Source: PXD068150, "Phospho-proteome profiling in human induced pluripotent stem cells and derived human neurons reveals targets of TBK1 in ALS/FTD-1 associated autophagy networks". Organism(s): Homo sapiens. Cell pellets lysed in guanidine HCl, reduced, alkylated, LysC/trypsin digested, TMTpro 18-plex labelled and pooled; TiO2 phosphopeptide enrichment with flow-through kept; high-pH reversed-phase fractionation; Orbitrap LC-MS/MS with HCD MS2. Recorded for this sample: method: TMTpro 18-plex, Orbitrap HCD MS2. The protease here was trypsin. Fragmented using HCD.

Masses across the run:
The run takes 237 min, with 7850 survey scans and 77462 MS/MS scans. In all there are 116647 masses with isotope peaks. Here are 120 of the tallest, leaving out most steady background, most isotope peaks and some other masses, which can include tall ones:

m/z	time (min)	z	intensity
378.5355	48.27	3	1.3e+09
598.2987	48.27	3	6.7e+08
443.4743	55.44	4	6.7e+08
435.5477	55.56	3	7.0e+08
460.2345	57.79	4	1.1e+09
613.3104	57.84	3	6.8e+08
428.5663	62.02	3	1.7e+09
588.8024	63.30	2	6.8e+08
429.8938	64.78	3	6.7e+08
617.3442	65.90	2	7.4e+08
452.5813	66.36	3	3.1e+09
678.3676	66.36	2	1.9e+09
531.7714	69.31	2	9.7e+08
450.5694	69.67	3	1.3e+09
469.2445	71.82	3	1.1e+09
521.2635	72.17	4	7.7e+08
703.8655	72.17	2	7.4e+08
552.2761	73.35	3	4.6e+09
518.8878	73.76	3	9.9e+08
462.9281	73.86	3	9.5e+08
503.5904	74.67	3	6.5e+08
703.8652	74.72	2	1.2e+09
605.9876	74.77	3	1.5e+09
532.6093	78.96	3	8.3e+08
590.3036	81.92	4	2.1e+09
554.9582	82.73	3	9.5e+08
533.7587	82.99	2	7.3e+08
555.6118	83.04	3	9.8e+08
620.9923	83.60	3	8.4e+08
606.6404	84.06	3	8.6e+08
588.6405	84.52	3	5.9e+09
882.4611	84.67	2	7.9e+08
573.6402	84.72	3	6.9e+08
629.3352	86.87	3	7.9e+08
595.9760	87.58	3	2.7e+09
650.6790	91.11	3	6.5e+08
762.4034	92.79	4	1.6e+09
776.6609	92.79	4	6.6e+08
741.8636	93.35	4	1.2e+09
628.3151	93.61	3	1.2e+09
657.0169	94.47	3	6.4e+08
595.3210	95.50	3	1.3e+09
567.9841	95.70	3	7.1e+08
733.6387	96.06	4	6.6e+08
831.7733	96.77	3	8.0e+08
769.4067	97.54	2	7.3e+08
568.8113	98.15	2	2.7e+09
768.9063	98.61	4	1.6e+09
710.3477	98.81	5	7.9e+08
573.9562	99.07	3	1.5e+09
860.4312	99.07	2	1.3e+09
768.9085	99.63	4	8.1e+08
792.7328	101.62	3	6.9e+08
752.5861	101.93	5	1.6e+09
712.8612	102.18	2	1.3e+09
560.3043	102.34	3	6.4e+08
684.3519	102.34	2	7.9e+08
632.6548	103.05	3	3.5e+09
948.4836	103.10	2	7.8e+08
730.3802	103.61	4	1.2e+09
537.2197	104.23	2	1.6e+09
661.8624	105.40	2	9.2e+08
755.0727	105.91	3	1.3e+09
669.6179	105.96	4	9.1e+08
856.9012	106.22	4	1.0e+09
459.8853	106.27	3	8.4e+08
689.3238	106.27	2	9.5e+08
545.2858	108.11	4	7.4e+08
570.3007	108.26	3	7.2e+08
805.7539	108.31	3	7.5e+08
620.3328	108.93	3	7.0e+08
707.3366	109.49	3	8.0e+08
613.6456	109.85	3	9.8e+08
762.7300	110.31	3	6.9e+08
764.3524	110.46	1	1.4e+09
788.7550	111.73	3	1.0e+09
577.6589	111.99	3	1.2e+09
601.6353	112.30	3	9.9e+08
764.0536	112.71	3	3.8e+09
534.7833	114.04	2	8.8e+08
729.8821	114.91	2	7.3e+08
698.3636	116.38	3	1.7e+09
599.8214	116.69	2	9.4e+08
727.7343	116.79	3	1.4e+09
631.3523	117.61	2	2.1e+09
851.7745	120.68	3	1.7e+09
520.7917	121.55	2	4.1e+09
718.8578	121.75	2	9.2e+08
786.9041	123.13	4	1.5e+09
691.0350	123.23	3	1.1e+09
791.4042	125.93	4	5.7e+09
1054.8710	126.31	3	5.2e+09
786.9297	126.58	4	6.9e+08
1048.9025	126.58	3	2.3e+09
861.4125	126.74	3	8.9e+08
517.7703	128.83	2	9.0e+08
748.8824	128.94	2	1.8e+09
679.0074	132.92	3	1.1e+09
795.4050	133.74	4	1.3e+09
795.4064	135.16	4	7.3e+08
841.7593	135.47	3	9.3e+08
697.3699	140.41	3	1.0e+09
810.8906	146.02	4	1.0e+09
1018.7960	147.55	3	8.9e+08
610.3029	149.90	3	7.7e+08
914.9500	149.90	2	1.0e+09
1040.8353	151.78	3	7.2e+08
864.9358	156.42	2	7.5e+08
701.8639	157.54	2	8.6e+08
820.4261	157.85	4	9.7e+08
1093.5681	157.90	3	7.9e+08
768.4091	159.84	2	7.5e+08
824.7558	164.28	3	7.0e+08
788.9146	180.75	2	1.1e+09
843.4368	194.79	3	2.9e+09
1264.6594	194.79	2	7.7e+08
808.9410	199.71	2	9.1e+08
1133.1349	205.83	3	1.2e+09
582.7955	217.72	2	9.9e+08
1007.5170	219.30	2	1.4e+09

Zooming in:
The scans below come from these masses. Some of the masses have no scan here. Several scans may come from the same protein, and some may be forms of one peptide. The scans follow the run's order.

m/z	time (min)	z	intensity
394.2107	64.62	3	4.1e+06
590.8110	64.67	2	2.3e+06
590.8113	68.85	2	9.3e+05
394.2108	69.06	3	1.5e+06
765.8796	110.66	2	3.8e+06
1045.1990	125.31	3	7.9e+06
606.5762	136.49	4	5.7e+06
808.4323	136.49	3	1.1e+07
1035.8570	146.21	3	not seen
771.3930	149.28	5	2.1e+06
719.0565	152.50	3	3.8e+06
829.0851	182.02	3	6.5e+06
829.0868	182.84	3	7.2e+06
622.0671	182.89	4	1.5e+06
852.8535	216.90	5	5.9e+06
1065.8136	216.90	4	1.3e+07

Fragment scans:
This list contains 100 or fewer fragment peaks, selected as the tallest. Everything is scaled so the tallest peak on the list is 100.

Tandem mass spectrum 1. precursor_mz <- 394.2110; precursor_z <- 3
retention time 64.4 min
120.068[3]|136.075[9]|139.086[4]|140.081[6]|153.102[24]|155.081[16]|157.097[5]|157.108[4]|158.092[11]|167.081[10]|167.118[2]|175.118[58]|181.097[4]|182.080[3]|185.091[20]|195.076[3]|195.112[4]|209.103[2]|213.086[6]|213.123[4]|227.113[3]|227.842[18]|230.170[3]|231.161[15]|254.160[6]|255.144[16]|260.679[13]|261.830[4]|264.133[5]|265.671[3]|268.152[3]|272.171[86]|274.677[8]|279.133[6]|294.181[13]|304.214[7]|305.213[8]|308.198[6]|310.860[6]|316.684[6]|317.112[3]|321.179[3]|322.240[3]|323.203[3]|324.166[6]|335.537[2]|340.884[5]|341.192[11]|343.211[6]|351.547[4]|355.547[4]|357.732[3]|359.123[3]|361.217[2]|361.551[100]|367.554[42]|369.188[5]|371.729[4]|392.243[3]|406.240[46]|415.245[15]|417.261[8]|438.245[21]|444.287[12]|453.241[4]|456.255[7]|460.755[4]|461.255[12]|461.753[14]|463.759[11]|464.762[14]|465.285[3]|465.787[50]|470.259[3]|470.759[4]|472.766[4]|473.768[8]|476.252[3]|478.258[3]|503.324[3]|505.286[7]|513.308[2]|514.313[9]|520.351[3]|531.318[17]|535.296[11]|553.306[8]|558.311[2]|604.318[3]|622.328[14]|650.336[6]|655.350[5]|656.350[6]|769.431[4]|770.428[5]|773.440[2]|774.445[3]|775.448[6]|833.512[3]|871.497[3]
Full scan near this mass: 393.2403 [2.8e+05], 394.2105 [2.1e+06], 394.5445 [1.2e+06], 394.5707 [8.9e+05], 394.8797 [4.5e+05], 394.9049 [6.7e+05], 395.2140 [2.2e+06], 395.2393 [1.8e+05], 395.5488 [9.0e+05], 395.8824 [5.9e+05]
Fragment ions:
int(SP-CO): 157.10
y1-H2O: 157.11
y1-NH3: 158.09
int(SP-H2O): 167.08
int(PP-CO): 167.12
y1: 175.12
int(SP): 185.09
int(PP): 195.11
b1 2+: 231.16
y2-H2O: 254.16
y2-NH3: 255.14
b2-H2O 2+: 265.67
y5-H3PO4 2+: 268.15
y2: 272.17
b2 2+: 274.68
whole tag: 305.21
b3 2+: 323.20
y3-H3PO4: 341.19
precursor-H3PO4 3+: 361.55
b4 2+: 371.73
b5-H3PO4 2+: 406.24
y4-H3PO4: 438.25
a2: 520.35
b2-NH3: 531.32
y5-H3PO4: 535.30
y6-H3PO4: 622.33
Leading candidate: [TMTpro]-RSPPS[Phospho]PR (near certain, 99%)
Protein: Zinc finger protein 551 (ZNF551, Q7Z340) (or a close relative)

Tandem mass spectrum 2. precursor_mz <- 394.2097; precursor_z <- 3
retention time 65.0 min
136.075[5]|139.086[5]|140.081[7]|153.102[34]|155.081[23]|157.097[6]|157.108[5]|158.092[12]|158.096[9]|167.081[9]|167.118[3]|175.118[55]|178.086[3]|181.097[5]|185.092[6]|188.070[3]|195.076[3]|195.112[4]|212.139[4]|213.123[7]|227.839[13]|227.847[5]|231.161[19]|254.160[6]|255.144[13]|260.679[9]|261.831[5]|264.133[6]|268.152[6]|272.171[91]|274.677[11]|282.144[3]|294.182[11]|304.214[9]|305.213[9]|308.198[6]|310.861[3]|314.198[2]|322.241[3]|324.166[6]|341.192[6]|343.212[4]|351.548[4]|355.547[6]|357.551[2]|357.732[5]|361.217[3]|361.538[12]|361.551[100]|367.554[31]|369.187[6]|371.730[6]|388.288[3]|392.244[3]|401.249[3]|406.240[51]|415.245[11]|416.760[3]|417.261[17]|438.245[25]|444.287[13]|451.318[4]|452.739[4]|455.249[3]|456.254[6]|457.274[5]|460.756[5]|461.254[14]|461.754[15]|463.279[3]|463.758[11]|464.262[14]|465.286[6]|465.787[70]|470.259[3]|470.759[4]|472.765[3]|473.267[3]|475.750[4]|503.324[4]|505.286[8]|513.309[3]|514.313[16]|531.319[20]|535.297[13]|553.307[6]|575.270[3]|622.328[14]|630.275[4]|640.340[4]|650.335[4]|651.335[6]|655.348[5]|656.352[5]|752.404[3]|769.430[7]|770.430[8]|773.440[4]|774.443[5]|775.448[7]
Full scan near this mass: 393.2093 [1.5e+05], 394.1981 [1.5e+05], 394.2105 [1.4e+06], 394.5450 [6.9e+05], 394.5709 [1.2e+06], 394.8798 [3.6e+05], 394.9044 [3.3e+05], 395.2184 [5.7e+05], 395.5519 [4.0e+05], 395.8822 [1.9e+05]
The same precursor as scan 1. The peaks in common include that scan's b1 2+, b2 2+, b4 2+, y1 and y2.
Fragment ions:
int(SP-CO): 157.10
y1-H2O: 157.11
y1-NH3: 158.09
int(SP-H2O): 167.08
int(PP-CO): 167.12
y1: 175.12
int(SP): 185.09
int(PP): 195.11
b1 2+: 231.16
y2-H2O: 254.16
y2-NH3: 255.14
int(SPP-H2O): 264.13
y5-H3PO4 2+: 268.15
y2: 272.17
b2 2+: 274.68
int(SPP): 282.14
whole tag: 305.21
b3-H2O 2+: 314.20
y3-H3PO4: 341.19
precursor-H3PO4 3+: 361.55
b4 2+: 371.73
b5-H3PO4 2+: 406.24
y4-H3PO4: 438.25
b2-NH3: 531.32
y5-H3PO4: 535.30
y6-H3PO4: 622.33
Leading candidate: [TMTpro]-RSPPS[Phospho]PR (near certain, 99%)
Protein: Zinc finger protein 551 (ZNF551, Q7Z340) (or a close relative)

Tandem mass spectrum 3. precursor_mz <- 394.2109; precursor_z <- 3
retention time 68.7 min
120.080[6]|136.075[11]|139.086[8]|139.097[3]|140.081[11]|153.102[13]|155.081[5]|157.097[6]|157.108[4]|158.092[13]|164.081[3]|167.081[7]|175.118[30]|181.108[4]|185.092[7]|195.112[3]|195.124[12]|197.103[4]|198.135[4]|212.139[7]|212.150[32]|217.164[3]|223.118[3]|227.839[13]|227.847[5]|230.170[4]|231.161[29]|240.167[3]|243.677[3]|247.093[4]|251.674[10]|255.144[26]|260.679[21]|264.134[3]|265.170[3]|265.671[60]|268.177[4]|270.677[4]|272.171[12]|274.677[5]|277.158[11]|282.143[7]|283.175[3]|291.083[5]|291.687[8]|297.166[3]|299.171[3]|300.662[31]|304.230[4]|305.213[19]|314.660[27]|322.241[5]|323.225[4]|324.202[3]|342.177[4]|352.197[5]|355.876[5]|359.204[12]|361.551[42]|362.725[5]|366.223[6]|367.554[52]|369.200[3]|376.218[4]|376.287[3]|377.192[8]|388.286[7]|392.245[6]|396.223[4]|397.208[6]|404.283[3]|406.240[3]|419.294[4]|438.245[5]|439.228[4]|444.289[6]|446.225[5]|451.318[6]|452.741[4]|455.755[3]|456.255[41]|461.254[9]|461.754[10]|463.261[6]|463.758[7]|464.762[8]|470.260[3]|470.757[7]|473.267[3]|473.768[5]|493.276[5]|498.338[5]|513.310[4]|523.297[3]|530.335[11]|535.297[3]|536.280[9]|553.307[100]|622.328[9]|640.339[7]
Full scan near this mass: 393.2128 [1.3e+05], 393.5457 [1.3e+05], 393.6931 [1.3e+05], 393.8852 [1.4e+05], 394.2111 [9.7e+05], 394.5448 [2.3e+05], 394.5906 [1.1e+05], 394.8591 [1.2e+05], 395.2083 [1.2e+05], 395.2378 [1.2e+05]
Same precursor as scan 1, but 4 min later. A modification may sit on another residue here, which would move the fragments between the two sites. The peaks in common include scan 1's b1 2+, y1 and y2.
Fragment ions:
int(PS-CO): 157.10
y1-H2O: 157.11
y1-NH3: 158.09
int(PS-H2O): 167.08
y1: 175.12
int(PS): 185.09
int(PP): 195.11
b1 2+: 231.16
y2-NH3: 255.14
int(PPS-H2O): 264.13
b2-H3PO4 2+: 265.67
y2: 272.17
y5 2+: 277.16
int(PPS): 282.14
whole tag: 305.21
b2 2+: 314.66
y3-NH3: 342.18
y3: 359.20
precursor-H3PO4 3+: 361.55
b4-H3PO4 2+: 362.73
b5-H3PO4 2+: 406.24
y4-H2O: 438.25
y4-NH3: 439.23
b5-H2O 2+: 446.23
y4: 456.26
b2-H3PO4: 530.34
y5-H2O: 535.30
y5-NH3: 536.28
y5: 553.31
y6-H3PO4: 622.33
Leading candidate: [TMTpro]-RS[Phospho]PPSPR (near certain, 99%)
Protein: Zinc finger protein 551 (ZNF551, Q7Z340) (or a close relative)

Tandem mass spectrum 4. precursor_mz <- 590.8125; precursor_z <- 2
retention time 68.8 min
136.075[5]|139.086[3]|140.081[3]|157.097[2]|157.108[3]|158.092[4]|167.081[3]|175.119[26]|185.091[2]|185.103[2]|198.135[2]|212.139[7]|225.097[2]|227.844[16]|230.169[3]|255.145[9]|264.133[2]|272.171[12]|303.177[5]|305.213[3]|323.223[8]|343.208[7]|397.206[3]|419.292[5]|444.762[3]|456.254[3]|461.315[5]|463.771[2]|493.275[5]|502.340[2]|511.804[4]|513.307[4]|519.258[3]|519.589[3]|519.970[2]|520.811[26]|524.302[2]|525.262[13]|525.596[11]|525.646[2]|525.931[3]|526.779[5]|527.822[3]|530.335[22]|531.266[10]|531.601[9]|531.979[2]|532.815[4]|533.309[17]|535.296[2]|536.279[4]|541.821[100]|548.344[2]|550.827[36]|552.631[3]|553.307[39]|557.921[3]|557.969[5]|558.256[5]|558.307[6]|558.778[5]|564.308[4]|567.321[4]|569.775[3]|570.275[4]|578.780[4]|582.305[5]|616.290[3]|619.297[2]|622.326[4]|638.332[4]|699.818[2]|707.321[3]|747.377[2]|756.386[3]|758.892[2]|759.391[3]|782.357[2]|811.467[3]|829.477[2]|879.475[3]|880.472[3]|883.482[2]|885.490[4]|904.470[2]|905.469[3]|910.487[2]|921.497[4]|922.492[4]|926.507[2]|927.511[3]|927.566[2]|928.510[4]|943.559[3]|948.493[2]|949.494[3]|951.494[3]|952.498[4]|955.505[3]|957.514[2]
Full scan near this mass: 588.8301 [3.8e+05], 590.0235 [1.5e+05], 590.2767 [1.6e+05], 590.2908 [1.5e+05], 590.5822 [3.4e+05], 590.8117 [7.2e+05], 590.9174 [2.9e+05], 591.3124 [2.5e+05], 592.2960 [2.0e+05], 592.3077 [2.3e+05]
Same neutral mass as scan 3, in a different charge state and at about the same time. Shared peaks include that scan's y1, y2, y4 and y5.
Fragment ions:
y1-H2O: 157.11
y1-NH3: 158.09
y1: 175.12
y2-NH3: 255.15
y2: 272.17
whole tag: 305.21
y4: 456.25
b1: 461.32
b2-H3PO4: 530.34
y5-H2O: 535.30
y5-NH3: 536.28
precursor-H3PO4 2+: 541.82
y5: 553.31
y6-H3PO4: 622.33
b5-H3PO4: 811.47
Leading candidate: [TMTpro]-RS[Phospho]PPSPR (near certain, 98%)
Protein: Zinc finger protein 551 (ZNF551, Q7Z340) (or a close relative)

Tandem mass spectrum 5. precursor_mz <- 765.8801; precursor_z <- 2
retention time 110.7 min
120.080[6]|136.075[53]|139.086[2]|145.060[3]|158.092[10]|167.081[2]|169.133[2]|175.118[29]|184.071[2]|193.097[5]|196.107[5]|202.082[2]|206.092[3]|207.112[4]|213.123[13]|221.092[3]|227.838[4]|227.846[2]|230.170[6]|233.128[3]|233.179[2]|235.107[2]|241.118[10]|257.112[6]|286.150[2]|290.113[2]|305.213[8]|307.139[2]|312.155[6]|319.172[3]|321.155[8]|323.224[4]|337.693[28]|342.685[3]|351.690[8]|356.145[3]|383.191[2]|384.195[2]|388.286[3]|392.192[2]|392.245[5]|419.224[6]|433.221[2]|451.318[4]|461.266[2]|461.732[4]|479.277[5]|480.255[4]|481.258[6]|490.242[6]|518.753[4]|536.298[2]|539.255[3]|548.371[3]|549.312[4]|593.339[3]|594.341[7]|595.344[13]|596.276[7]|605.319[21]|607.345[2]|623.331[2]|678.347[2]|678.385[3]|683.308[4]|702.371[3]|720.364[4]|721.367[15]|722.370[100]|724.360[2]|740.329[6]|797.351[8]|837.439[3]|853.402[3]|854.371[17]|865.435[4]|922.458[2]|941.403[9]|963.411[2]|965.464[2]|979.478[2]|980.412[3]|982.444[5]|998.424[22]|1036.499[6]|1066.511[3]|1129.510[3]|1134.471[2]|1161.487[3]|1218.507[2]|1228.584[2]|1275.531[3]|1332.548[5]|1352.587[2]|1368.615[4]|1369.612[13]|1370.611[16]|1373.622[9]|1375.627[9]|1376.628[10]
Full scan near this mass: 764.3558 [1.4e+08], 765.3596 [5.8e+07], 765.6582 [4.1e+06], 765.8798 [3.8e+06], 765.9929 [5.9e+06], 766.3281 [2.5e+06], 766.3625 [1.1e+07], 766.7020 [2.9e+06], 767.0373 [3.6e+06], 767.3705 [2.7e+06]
Fragment ions:
imm. F: 120.08
y1-NH3: 158.09
y1: 175.12
y2-NH3: 286.15
whole tag: 305.21
y4: 549.31
b4: 724.36
b5: 853.40
y8: 965.46
b6: 982.44
y9: 1066.51
b7: 1129.51
b8: 1228.58
Leading candidate: [TMTpro]-C[Carbamidomethyl]TSAEEFVQR (very likely, 90%)
Protein: Pre-mRNA-splicing factor ATP-dependent RNA helicase DHX16 (DHX16, O60231)

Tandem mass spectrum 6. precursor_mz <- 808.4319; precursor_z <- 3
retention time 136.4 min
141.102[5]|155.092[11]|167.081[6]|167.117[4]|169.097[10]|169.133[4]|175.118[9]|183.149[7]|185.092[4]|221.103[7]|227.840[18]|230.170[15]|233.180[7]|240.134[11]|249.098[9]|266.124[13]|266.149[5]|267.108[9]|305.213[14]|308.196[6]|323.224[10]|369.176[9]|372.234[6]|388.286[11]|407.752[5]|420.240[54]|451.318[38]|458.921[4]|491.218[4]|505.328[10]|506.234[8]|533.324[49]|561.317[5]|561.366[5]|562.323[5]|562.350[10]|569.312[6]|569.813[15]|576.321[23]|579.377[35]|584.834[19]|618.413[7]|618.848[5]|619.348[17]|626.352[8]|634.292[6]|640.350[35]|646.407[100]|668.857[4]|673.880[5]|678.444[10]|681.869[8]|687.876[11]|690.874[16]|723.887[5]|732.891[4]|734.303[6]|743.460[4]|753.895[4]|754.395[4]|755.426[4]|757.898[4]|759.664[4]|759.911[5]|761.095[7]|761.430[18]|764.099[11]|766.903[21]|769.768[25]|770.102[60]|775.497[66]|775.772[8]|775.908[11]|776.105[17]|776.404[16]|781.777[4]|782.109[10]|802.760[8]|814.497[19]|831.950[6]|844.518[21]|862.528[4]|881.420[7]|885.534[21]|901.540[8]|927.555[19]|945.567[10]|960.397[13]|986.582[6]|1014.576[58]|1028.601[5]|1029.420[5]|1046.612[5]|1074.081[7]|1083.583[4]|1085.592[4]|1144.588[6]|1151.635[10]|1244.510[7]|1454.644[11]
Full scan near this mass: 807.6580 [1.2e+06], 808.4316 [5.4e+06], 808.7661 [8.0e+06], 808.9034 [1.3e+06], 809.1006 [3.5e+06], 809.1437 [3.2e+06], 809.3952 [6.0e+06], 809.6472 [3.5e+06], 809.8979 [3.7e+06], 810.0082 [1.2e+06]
Fragment ions:
int(PA-CO): 141.10
int(PA): 169.10
int(PAA): 240.13
int(EH-H2O): 249.10
int(HQ): 266.12
int(EH): 267.11
whole tag: 305.21
int(PAAE): 369.18
b1: 420.24
y1: 451.32
a2: 505.33
int(PAAEH): 506.23
b2: 533.32
y2-H2O: 561.37
y2-NH3: 562.35
b8 2+: 576.32
y2: 579.38
a3: 618.41
int(PAAEHQ): 634.29
b9 2+: 640.35
b3: 646.41
y3: 678.44
b10-H2O 2+: 681.87
b10 2+: 690.87
b11-NH3 2+: 732.89
b4: 743.46
y4: 775.50
precursor-H3PO4 3+: 775.77
b12-H3PO4 2+: 775.91
precursor-H3PO4 3+ 13C: 776.11
b12-H3PO4 2+ 13C: 776.40
precursor-NH3 3+: 802.76
b5: 814.50
y5-H3PO4: 844.52
b6: 885.53
y6-H3PO4: 945.57
a7: 986.58
b7: 1014.58
y7-H3PO4: 1046.61
y7: 1144.59
b8: 1151.64
Leading candidate: [TMTpro]-DILPAAEHQTTS[Phospho]PVQK[TMTpro] (likely, 80%) or [TMTpro]-DILPAAEHQTT[Phospho]SPVQK[TMTpro] (long shot, 15%)
Positional isomers that this scan does not fully resolve.
Protein: Zinc finger protein 551 (ZNF551, Q7Z340)

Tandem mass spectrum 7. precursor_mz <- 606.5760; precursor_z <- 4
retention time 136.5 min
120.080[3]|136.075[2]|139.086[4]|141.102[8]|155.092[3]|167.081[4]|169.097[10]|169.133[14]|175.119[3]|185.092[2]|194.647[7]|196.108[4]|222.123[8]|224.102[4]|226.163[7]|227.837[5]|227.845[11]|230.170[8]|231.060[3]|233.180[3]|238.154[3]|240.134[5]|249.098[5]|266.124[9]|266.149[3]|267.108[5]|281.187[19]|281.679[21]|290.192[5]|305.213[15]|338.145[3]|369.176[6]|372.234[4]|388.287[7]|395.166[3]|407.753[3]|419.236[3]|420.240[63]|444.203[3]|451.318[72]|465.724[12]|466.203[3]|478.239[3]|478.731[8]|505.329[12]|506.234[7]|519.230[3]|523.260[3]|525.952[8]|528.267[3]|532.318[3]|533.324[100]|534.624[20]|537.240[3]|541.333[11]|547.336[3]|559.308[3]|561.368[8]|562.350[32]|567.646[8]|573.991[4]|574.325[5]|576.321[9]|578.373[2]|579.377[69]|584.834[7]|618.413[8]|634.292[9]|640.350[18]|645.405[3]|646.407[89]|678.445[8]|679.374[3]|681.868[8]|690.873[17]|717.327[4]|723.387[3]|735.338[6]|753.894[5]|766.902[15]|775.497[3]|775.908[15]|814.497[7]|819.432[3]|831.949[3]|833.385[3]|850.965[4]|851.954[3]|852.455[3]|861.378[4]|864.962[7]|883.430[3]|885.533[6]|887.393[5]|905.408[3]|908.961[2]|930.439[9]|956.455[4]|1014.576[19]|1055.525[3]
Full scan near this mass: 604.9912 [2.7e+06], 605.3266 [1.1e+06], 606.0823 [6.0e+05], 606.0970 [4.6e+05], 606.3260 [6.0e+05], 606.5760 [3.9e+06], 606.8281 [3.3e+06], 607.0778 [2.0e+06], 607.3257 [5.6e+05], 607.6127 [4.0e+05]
Fragment ions:
int(PA-CO): 141.10
int(PA): 169.10
y1 2+: 226.16
int(PAA): 240.13
int(EH-H2O): 249.10
int(HQ): 266.12
int(EH): 267.11
y2-NH3 2+: 281.68
y2 2+: 290.19
whole tag: 305.21
int(AEH): 338.15
int(PAAE): 369.18
int(EHQ): 395.17
b1: 420.24
y1: 451.32
int(AEHQ): 466.20
a2: 505.33
int(PAAEH): 506.23
b2: 533.32
y2-H2O: 561.37
y2-NH3: 562.35
b8 2+: 576.32
y2: 579.38
a3: 618.41
int(PAAEHQ): 634.29
b9 2+: 640.35
b3: 646.41
y3: 678.45
b10-H2O 2+: 681.87
b10 2+: 690.87
y4: 775.50
b12-H3PO4 2+: 775.91
b5: 814.50
b6: 885.53
b7: 1014.58
Leading candidate: [TMTpro]-DILPAAEHQTTS[Phospho]PVQK[TMTpro] (likely, 80%) or [TMTpro]-DILPAAEHQTT[Phospho]SPVQK[TMTpro] (long shot, 10%) or [TMTpro]-DILPAAEHQT[Phospho]TSPVQK[TMTpro] (long shot, 5%)
Positional isomers that this scan does not fully resolve.
Protein: Zinc finger protein 551 (ZNF551, Q7Z340)

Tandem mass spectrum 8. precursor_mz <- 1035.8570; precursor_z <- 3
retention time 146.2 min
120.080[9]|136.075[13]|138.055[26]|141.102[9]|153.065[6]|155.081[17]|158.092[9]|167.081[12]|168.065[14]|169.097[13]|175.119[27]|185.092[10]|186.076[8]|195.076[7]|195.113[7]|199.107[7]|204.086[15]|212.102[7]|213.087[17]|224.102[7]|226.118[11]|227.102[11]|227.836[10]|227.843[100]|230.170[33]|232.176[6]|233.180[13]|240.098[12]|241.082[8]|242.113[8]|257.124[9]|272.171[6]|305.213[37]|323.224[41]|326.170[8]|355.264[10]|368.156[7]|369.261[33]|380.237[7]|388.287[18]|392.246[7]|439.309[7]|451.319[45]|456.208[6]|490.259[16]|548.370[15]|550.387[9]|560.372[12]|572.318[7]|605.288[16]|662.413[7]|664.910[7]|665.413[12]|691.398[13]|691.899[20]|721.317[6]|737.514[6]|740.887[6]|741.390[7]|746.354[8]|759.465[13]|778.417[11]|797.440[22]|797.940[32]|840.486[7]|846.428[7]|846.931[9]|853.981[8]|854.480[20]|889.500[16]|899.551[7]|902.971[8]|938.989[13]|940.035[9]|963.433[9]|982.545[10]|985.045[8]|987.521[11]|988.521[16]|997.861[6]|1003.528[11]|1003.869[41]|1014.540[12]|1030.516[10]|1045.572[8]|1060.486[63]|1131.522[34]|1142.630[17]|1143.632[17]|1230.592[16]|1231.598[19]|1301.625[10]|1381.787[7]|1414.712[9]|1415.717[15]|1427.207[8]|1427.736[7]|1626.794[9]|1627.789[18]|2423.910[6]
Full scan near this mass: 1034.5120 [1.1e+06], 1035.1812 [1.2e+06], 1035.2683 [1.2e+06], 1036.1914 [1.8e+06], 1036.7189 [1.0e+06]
Fragment ions:
y1-NH3: 158.09
y1: 175.12
int(PGS-H2O): 224.10
int(APG): 226.12
int(PGS): 242.11
whole tag: 305.21
int(PDL): 326.17
b1: 392.25
int(PGSVD): 456.21
y4: 490.26
y5: 605.29
b8-H3PO4 2+: 691.40
b8-H3PO4 2+ 13C: 691.90
b10-H3PO4 2+: 797.44
b10-H3PO4 2+ 13C: 797.94
b10 2+: 846.43
b10 2+ 13C: 846.93
b11-H3PO4 2+: 853.98
b12-H3PO4 2+: 889.50
b11 2+: 902.97
y9: 963.43
b14-H2O 2+: 1014.54
y10: 1060.49
y11: 1131.52
y12: 1230.59
y12 13C: 1231.60
y13: 1301.63
b8-H3PO4: 1381.79
y14: 1414.71
y16: 1626.79
y16 13C: 1627.79
Leading candidate: [TMTpro]-SK[TMTpro]SIS[Phospho]SSNPDLAVAPGSVDDEVSR (long shot, 30%) or [TMTpro]-SK[TMTpro]SISS[Phospho]SNPDLAVAPGSVDDEVSR (long shot, 20%) or [TMTpro]-SK[TMTpro]SISSS[Phospho]NPDLAVAPGSVDDEVSR (long shot, 15%) or [TMTpro]-SK[TMTpro]S[Phospho]ISSSNPDLAVAPGSVDDEVSR (long shot, 15%)
Positional isomers that this scan does not fully resolve.
Protein: Dedicator of cytokinesis protein 6 (DOCK6, Q96HP0)

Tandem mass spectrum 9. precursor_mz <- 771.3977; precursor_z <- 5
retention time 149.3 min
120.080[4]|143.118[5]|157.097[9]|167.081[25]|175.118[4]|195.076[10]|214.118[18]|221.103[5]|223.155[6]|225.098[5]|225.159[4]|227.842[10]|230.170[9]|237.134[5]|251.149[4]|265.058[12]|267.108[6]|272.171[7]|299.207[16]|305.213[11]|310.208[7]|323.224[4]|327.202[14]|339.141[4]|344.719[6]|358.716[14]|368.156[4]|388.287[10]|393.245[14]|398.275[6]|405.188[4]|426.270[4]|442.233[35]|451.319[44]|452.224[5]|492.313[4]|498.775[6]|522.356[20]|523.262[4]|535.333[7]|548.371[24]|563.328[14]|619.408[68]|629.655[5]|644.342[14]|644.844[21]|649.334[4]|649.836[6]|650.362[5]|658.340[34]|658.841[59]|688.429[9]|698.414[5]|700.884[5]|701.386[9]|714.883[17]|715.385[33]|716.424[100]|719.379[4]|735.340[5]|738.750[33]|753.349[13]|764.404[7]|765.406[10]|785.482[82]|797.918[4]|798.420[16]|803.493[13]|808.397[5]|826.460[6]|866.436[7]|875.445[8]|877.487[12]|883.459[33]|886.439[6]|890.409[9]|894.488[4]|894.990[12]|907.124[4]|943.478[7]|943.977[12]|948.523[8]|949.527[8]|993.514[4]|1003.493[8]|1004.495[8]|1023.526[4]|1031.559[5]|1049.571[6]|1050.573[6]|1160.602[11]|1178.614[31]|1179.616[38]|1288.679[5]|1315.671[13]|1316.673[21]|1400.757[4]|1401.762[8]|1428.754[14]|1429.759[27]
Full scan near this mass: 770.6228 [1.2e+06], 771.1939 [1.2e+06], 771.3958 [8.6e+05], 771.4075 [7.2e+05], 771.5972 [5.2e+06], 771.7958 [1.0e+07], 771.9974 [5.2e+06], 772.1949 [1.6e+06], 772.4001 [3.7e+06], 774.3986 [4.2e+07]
Fragment ions:
imm. F: 120.08
y1: 175.12
b14 2+: 949.53
b16 2+: 1049.57
y11-H2O: 1160.60
y11: 1178.61
y11 13C: 1179.62
b10: 1400.76
Leading candidate: [TMTpro]-TYEGSFNALLRELVAEFTLTDN[Deamidated]SANTTTSLLR (long shot, 10%) or [TMTpro]-TYEGSFNALLRELVAEFTLTDNSAN[Deamidated]TTTSLLR (long shot, 10%)
Protein: HEAT repeat-containing protein 5B (HEATR5B, Q9P2D3), if the peptide is right

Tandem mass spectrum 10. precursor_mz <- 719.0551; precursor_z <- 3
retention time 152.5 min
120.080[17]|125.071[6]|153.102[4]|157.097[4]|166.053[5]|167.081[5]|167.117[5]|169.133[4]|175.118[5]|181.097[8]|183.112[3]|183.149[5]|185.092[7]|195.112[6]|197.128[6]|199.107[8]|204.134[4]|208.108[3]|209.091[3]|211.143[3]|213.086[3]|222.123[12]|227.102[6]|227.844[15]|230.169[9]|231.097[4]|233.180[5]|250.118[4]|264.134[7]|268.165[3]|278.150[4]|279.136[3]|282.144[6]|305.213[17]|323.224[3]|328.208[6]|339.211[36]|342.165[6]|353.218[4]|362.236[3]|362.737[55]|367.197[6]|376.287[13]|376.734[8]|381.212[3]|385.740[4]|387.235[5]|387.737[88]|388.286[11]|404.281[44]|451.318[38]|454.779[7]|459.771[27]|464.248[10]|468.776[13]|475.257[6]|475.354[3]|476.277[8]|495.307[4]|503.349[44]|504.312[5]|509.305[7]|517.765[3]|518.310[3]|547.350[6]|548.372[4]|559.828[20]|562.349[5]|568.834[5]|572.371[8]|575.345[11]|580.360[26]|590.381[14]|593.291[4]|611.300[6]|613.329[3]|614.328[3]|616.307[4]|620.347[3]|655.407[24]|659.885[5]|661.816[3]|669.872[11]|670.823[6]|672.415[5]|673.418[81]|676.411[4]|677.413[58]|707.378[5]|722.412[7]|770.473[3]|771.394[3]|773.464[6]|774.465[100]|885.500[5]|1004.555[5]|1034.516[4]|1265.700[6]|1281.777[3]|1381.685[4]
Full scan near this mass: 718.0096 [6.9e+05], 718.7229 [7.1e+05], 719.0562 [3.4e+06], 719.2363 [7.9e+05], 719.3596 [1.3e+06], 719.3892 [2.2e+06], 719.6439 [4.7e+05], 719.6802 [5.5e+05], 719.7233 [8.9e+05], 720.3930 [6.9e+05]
Fragment ions:
int(PS-CO): 157.10
int(PS-H2O): 167.08
int(PP-CO): 167.12
int(PS): 185.09
int(PP): 195.11
int(EP-CO): 199.11
int(EP-H2O): 209.09
int(TE-H2O): 213.09
int(EP): 227.10
int(TE): 231.10
int(PPS-H2O): 264.13
int(PPS): 282.14
whole tag: 305.21
y3 2+: 339.21
a1: 376.29
int(PPSV): 381.21
y4 2+: 387.74
b1: 404.28
y1: 451.32
a2: 475.35
b2: 503.35
y2-H2O: 562.35
b3-H2O: 572.37
y2: 580.36
b3: 590.38
int(PPSVTE): 611.30
b4-H3PO4: 673.42
y3: 677.41
b5-H3PO4: 770.47
b4: 771.39
y4: 774.47
y5-H2O: 885.50
y6: 1004.56
b7-H2O: 1034.52
b10: 1381.69
Leading candidate: [TMTpro]-VVST[Phospho]PPSVTEPPEK[TMTpro] (near certain, 98%)
Protein: A-kinase anchor protein 1, mitochondrial (AKAP1, Q92667)

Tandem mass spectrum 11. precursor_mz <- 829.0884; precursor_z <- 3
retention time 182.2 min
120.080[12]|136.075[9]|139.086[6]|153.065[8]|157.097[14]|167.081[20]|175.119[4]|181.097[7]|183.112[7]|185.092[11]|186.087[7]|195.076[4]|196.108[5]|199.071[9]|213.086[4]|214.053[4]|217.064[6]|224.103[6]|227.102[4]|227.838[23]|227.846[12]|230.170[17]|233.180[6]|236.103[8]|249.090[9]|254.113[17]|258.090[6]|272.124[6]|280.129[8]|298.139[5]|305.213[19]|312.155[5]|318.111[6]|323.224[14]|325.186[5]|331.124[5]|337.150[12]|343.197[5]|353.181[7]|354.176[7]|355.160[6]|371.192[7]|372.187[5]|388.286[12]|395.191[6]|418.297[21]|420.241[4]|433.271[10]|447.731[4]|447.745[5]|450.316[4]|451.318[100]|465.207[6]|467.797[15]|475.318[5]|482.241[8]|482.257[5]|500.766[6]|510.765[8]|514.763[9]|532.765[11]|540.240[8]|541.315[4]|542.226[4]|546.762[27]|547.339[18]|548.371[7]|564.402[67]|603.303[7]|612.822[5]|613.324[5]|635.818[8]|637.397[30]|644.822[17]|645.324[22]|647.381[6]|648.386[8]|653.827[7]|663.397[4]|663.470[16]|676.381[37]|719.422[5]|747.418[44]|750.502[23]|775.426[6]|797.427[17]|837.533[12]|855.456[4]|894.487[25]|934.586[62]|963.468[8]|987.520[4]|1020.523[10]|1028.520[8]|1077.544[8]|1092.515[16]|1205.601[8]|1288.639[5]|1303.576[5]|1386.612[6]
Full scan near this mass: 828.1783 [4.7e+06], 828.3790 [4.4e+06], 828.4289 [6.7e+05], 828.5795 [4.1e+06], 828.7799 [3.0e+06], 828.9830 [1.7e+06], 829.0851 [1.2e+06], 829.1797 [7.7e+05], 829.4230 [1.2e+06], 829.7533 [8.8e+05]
Fragment ions:
int(PSS-H2O): 254.11
int(PSS): 272.12
whole tag: 305.21
int(PSSV): 371.19
b1: 418.30
y1: 451.32
y6 2+: 467.80
y7 2+: 541.32
b2: 547.34
y2: 564.40
y9 2+: 648.39
y3: 663.47
b3: 676.38
a4: 719.42
b4: 747.42
y4: 750.50
y5: 837.53
y6: 934.59
b6-H3PO4: 963.47
b7-H3PO4: 1092.52
b8-H3PO4: 1205.60
b8: 1303.58
b9-H2O: 1386.61
Leading candidate: [TMTpro]-LEEAM[Oxidation]S[Phospho]ELTM[Oxidation]PSSVLK[TMTpro] (near certain, 99%)
Protein: Tetratricopeptide repeat protein 7A (TTC7A, Q9ULT0)

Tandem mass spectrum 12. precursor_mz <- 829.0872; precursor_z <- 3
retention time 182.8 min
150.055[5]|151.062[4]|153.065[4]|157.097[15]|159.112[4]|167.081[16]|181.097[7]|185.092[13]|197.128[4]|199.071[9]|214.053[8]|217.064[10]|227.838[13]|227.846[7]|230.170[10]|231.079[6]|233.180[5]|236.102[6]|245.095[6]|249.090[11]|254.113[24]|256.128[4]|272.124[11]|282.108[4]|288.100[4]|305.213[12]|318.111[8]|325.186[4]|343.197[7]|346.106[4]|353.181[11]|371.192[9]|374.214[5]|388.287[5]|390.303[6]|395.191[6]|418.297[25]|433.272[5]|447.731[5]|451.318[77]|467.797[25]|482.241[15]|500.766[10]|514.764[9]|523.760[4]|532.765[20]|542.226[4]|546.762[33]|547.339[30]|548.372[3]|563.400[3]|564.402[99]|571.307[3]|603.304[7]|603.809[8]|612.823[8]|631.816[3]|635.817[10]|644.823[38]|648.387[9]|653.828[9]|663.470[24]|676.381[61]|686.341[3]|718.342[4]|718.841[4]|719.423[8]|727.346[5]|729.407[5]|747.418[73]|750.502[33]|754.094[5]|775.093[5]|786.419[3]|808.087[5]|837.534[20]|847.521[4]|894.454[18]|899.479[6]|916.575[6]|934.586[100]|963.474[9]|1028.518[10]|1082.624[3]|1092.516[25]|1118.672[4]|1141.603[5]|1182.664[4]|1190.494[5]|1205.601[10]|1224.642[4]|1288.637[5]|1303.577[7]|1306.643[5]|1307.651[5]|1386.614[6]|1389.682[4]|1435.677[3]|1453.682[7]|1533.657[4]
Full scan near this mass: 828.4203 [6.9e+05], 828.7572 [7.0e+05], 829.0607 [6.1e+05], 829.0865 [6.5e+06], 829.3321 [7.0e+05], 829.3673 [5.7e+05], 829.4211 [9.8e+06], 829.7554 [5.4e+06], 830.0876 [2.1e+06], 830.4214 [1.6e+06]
The same precursor as scan 11. Shared peaks include scan 11's b8, y1, y2, y3, y4, y5, y6 and y6 2+.
Fragment ions:
int(PS-CO): 157.10
int(PS-H2O): 167.08
int(PS): 185.09
int(TM[Oxidation]-H2O): 231.08
int(M[Oxidation]P): 245.10
int(TM[Oxidation]): 249.09
int(PSS-H2O): 254.11
int(PSS): 272.12
whole tag: 305.21
int(PSSV): 371.19
a1: 390.30
b1: 418.30
y1: 451.32
y6 2+: 467.80
b2: 547.34
y2: 564.40
y3: 663.47
b3: 676.38
a4: 719.42
b4-H2O: 729.41
b4: 747.42
y4: 750.50
y5: 837.53
b5: 894.45
y6-H2O: 916.58
y6: 934.59
b6-H3PO4: 963.47
b7-H3PO4: 1092.52
y8-CH4SO: 1118.67
y8: 1182.66
b7: 1190.49
b8-H3PO4: 1205.60
b8: 1303.58
b9-H3PO4: 1306.64
b9-H3PO4 13C: 1307.65
b9-H2O: 1386.61
b10-H3PO4: 1453.68
b10-H2O: 1533.66
Leading candidate: [TMTpro]-LEEAM[Oxidation]S[Phospho]ELTM[Oxidation]PSSVLK[TMTpro] (near certain, 99%)
Protein: Tetratricopeptide repeat protein 7A (TTC7A, Q9ULT0)

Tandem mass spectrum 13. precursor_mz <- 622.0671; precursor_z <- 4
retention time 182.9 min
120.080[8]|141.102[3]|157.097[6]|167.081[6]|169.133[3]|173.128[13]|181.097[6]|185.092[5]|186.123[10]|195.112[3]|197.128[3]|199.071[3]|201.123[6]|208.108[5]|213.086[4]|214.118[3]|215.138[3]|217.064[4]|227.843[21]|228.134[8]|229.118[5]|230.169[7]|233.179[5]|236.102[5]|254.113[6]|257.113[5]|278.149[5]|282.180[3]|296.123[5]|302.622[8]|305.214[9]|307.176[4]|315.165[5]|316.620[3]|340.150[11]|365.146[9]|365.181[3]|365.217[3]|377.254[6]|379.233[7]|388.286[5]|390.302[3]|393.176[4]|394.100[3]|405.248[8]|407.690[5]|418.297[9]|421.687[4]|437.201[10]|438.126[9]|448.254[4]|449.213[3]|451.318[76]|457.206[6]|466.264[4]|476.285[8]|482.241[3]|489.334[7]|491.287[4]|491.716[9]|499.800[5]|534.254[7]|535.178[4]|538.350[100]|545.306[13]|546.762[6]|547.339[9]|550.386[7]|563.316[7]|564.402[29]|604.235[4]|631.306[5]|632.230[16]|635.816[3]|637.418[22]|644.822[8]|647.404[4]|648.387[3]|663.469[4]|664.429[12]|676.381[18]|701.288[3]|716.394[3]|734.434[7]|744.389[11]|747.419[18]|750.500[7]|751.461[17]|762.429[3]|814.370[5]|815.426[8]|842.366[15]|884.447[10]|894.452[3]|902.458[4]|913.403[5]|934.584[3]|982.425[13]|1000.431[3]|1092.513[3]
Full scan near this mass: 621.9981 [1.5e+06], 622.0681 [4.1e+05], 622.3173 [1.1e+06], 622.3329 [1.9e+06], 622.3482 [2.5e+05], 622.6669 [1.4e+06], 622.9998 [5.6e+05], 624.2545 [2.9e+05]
Same neutral mass as scan 12, at another charge and at about the same time. Shared peaks include that scan's b3, b4, b5, y1, y2, y3, y4 and y6.
Fragment ions:
whole tag: 305.21
a1: 390.30
b1: 418.30
y1: 451.32
b2: 547.34
y2: 564.40
y3: 663.47
b3: 676.38
b4: 747.42
y4: 750.50
b5: 894.45
y6: 934.58
b7-H3PO4: 1092.51
Leading candidate: [TMTpro]-LEEAM[Oxidation]S[Phospho]ELTM[Oxidation]PSSVLK[TMTpro] (near certain, 98%)
Protein: Tetratricopeptide repeat protein 7A (TTC7A, Q9ULT0)

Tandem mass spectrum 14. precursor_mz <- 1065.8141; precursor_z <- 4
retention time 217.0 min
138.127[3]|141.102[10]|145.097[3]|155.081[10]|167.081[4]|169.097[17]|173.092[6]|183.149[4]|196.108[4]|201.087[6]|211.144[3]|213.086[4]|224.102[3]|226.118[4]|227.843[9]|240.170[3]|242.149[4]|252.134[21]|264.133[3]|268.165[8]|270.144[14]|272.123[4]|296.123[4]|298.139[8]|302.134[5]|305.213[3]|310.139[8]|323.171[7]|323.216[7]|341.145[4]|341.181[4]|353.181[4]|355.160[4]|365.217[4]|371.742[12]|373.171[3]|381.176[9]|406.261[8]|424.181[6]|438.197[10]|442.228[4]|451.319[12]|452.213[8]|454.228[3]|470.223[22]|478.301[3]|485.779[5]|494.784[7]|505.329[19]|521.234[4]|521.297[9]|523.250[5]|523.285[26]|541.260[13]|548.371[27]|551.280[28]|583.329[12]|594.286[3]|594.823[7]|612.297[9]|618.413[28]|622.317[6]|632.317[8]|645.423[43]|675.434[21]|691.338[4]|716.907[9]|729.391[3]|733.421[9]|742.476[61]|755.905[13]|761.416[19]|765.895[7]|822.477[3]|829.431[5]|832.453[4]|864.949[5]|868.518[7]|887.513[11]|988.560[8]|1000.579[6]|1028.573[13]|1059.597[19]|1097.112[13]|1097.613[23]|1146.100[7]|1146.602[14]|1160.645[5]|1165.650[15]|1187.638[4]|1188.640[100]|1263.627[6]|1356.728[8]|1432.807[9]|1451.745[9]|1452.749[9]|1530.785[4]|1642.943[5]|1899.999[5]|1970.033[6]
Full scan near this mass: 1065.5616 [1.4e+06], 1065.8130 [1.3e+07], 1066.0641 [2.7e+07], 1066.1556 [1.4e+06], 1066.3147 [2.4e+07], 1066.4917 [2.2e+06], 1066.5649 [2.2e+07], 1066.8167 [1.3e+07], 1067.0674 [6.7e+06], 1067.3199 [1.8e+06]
Fragment ions:
int(PA-CO): 141.10
int(TA-CO): 145.10
int(GP): 155.08
int(PA): 169.10
int(TA): 173.09
int(LP-CO): 183.15
int(AE): 201.09
int(LP): 211.14
int(PD): 213.09
int(AAV): 242.15
int(PAT-H2O): 252.13
int(LGP): 268.17
int(PAT): 270.14
int(AEA): 272.12
int(AEP): 298.14
int(TAE): 302.13
whole tag: 305.21
int(PPD): 310.14
y3 2+: 323.22
int(PDAG): 341.15
int(PATA): 341.18
int(PAEG): 355.16
int(VAPP): 365.22
y4 2+: 371.74
int(ATAE): 373.17
int(APPD): 381.18
b1: 406.26
int(PPDAG): 438.20
y1: 451.32
int(PDAGL): 454.23
int(PATAE): 470.22
int(PLPGL): 478.30
b2: 505.33
int(PATAEA): 541.26
y2: 548.37
int(PPDAGL): 551.28
y9-H3PO4 2+: 583.33
b3: 618.41
y9 2+: 632.32
y3: 645.42
b4: 675.43
y12-H3PO4 2+: 716.91
y4: 742.48
y12 2+: 765.90
y6-H3PO4: 868.52
b6: 887.51
b7: 988.56
b8: 1059.60
y20-H3PO4 2+: 1097.11
y20-H3PO4 2+ 13C: 1097.61
y20 2+: 1146.10
y20 2+ 13C: 1146.60
a9: 1160.65
y9-H3PO4: 1165.65
b9: 1188.64
y9: 1263.63
b11: 1356.73
y12-H3PO4: 1432.81
y27 2+: 1452.75
y12: 1530.79
y14-H3PO4: 1642.94
b18: 1970.03
Leading candidate: [TMTpro]-TVLGPDTAEPATAEAAVAPPDAGLPLPGLPAEGS[Phospho]PPPK[TMTpro] (very likely, 90%)
Protein: A-kinase anchor protein 1, mitochondrial (AKAP1, Q92667)

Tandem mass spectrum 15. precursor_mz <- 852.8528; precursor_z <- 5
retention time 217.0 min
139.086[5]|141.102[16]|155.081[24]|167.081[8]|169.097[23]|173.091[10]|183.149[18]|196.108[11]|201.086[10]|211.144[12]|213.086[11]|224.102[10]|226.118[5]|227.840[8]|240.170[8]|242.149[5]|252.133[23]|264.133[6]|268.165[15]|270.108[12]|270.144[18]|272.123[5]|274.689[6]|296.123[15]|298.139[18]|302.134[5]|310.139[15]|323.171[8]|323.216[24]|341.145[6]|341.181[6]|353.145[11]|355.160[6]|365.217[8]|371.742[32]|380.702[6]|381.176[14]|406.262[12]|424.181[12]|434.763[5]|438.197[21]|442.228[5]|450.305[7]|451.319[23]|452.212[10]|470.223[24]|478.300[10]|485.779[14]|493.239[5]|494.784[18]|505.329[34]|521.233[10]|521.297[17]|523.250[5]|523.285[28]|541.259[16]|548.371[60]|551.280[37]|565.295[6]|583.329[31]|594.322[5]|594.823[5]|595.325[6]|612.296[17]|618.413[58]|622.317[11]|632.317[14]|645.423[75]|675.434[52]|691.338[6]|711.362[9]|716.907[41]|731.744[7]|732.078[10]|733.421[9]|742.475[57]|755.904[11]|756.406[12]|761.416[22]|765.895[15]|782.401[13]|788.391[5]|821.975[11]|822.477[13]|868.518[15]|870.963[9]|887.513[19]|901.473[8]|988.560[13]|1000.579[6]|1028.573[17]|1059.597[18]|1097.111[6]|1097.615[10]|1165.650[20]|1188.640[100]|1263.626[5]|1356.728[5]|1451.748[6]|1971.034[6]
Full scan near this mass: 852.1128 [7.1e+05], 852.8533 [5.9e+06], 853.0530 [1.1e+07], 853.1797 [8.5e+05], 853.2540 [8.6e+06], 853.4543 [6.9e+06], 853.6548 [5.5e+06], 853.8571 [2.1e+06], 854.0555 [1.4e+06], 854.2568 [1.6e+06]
The same neutral mass as scan 14, at another charge and at about the same time. Recurring here: scan 14's y2, y3, y3 2+, y4, y4 2+, y9, y9 2+ and y12 2+.
Fragment ions:
int(PA-CO): 141.10
int(GP): 155.08
int(PA): 169.10
int(TA): 173.09
int(LP-CO): 183.15
int(AE): 201.09
int(LP): 211.14
int(PD): 213.09
int(AAV): 242.15
int(PAT-H2O): 252.13
int(LGP): 268.17
int(GPD): 270.11
int(PAT): 270.14
int(AEA): 272.12
y2 2+: 274.69
int(AEP): 298.14
int(TAE): 302.13
int(PPD): 310.14
y3 2+: 323.22
int(PDAG): 341.15
int(PATA): 341.18
int(PAEG): 355.16
int(VAPP): 365.22
y4 2+: 371.74
int(APPD): 381.18
b1: 406.26
y6-H3PO4 2+: 434.76
int(PPDAG): 438.20
y1: 451.32
int(PATAE): 470.22
int(PLPGL): 478.30
b2: 505.33
int(PATAEA): 541.26
y2: 548.37
int(PPDAGL): 551.28
int(PGLPAE): 565.30
y9-H3PO4 2+: 583.33
b3: 618.41
y9 2+: 632.32
y3: 645.42
b4: 675.43
y12-H3PO4 2+: 716.91
y4: 742.48
y12 2+: 765.90
y14-H3PO4 2+: 821.98
y14-H3PO4 2+ 13C: 822.48
y6-H3PO4: 868.52
y14 2+: 870.96
b6: 887.51
b7: 988.56
b8: 1059.60
y20-H3PO4 2+: 1097.11
y20-H3PO4 2+ 13C: 1097.62
y9-H3PO4: 1165.65
b9: 1188.64
y9: 1263.63
b11: 1356.73
Leading candidate: [TMTpro]-TVLGPDTAEPATAEAAVAPPDAGLPLPGLPAEGS[Phospho]PPPK[TMTpro] (very likely, 90%)
Protein: A-kinase anchor protein 1, mitochondrial (AKAP1, Q92667)

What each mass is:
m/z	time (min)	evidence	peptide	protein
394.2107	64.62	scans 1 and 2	[TMTpro]-RSPPS[Phospho]PR	ZNF551 (or a close relative)
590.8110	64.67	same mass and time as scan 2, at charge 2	[TMTpro]-RSPPS[Phospho]PR	ZNF551 (or a close relative)
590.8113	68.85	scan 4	[TMTpro]-RS[Phospho]PPSPR	ZNF551 (or a close relative)
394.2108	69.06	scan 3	[TMTpro]-RS[Phospho]PPSPR	ZNF551 (or a close relative)
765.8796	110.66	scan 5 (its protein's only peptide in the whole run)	[TMTpro]-C[Carbamidomethyl]TSAEEFVQR	DHX16 (rests on one peptide)
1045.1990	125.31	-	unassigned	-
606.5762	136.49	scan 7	[TMTpro]-DILPAAEHQTTS[Phospho]PVQK[TMTpro] (site uncertain)	ZNF551
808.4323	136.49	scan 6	[TMTpro]-DILPAAEHQTTS[Phospho]PVQK[TMTpro] (site uncertain)	ZNF551
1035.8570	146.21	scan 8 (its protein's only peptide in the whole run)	[TMTpro]-SK[TMTpro]SIS[Phospho]SSNPDLAVAPGSVDDEVSR (site uncertain)	DOCK6 (rests on one peptide)
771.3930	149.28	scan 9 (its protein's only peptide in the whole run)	[TMTpro]-TYEGSFNALLRELVAEFTLTDN[Deamidated]SANTTTSLLR (only a guess)	HEATR5B, if the peptide is right (rests on one peptide)
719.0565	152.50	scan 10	[TMTpro]-VVST[Phospho]PPSVTEPPEK[TMTpro]	AKAP1
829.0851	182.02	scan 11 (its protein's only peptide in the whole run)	[TMTpro]-LEEAM[Oxidation]S[Phospho]ELTM[Oxidation]PSSVLK[TMTpro]	TTC7A (rests on one peptide)
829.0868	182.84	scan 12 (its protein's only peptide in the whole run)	[TMTpro]-LEEAM[Oxidation]S[Phospho]ELTM[Oxidation]PSSVLK[TMTpro]	TTC7A (rests on one peptide)
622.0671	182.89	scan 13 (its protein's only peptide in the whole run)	[TMTpro]-LEEAM[Oxidation]S[Phospho]ELTM[Oxidation]PSSVLK[TMTpro]	TTC7A (rests on one peptide)
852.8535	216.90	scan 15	[TMTpro]-TVLGPDTAEPATAEAAVAPPDAGLPLPGLPAEGS[Phospho]PPPK[TMTpro]	AKAP1
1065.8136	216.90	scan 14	[TMTpro]-TVLGPDTAEPATAEAAVAPPDAGLPLPGLPAEGS[Phospho]PPPK[TMTpro]	AKAP1

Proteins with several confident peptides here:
- Scans 1, 2, 3, 4, 6 and 7: 2 peptides of Zinc finger protein 551 (ZNF551, Q7Z340). These scans cover residues 8-14 and 115-130 of its 670 residues. 1 of the peptides could also come from a close relative.
- Scans 10, 14 and 15: 2 peptides of A-kinase anchor protein 1, mitochondrial (AKAP1, Q92667). These scans cover residues 67-80 and 396-433 of its 903 residues.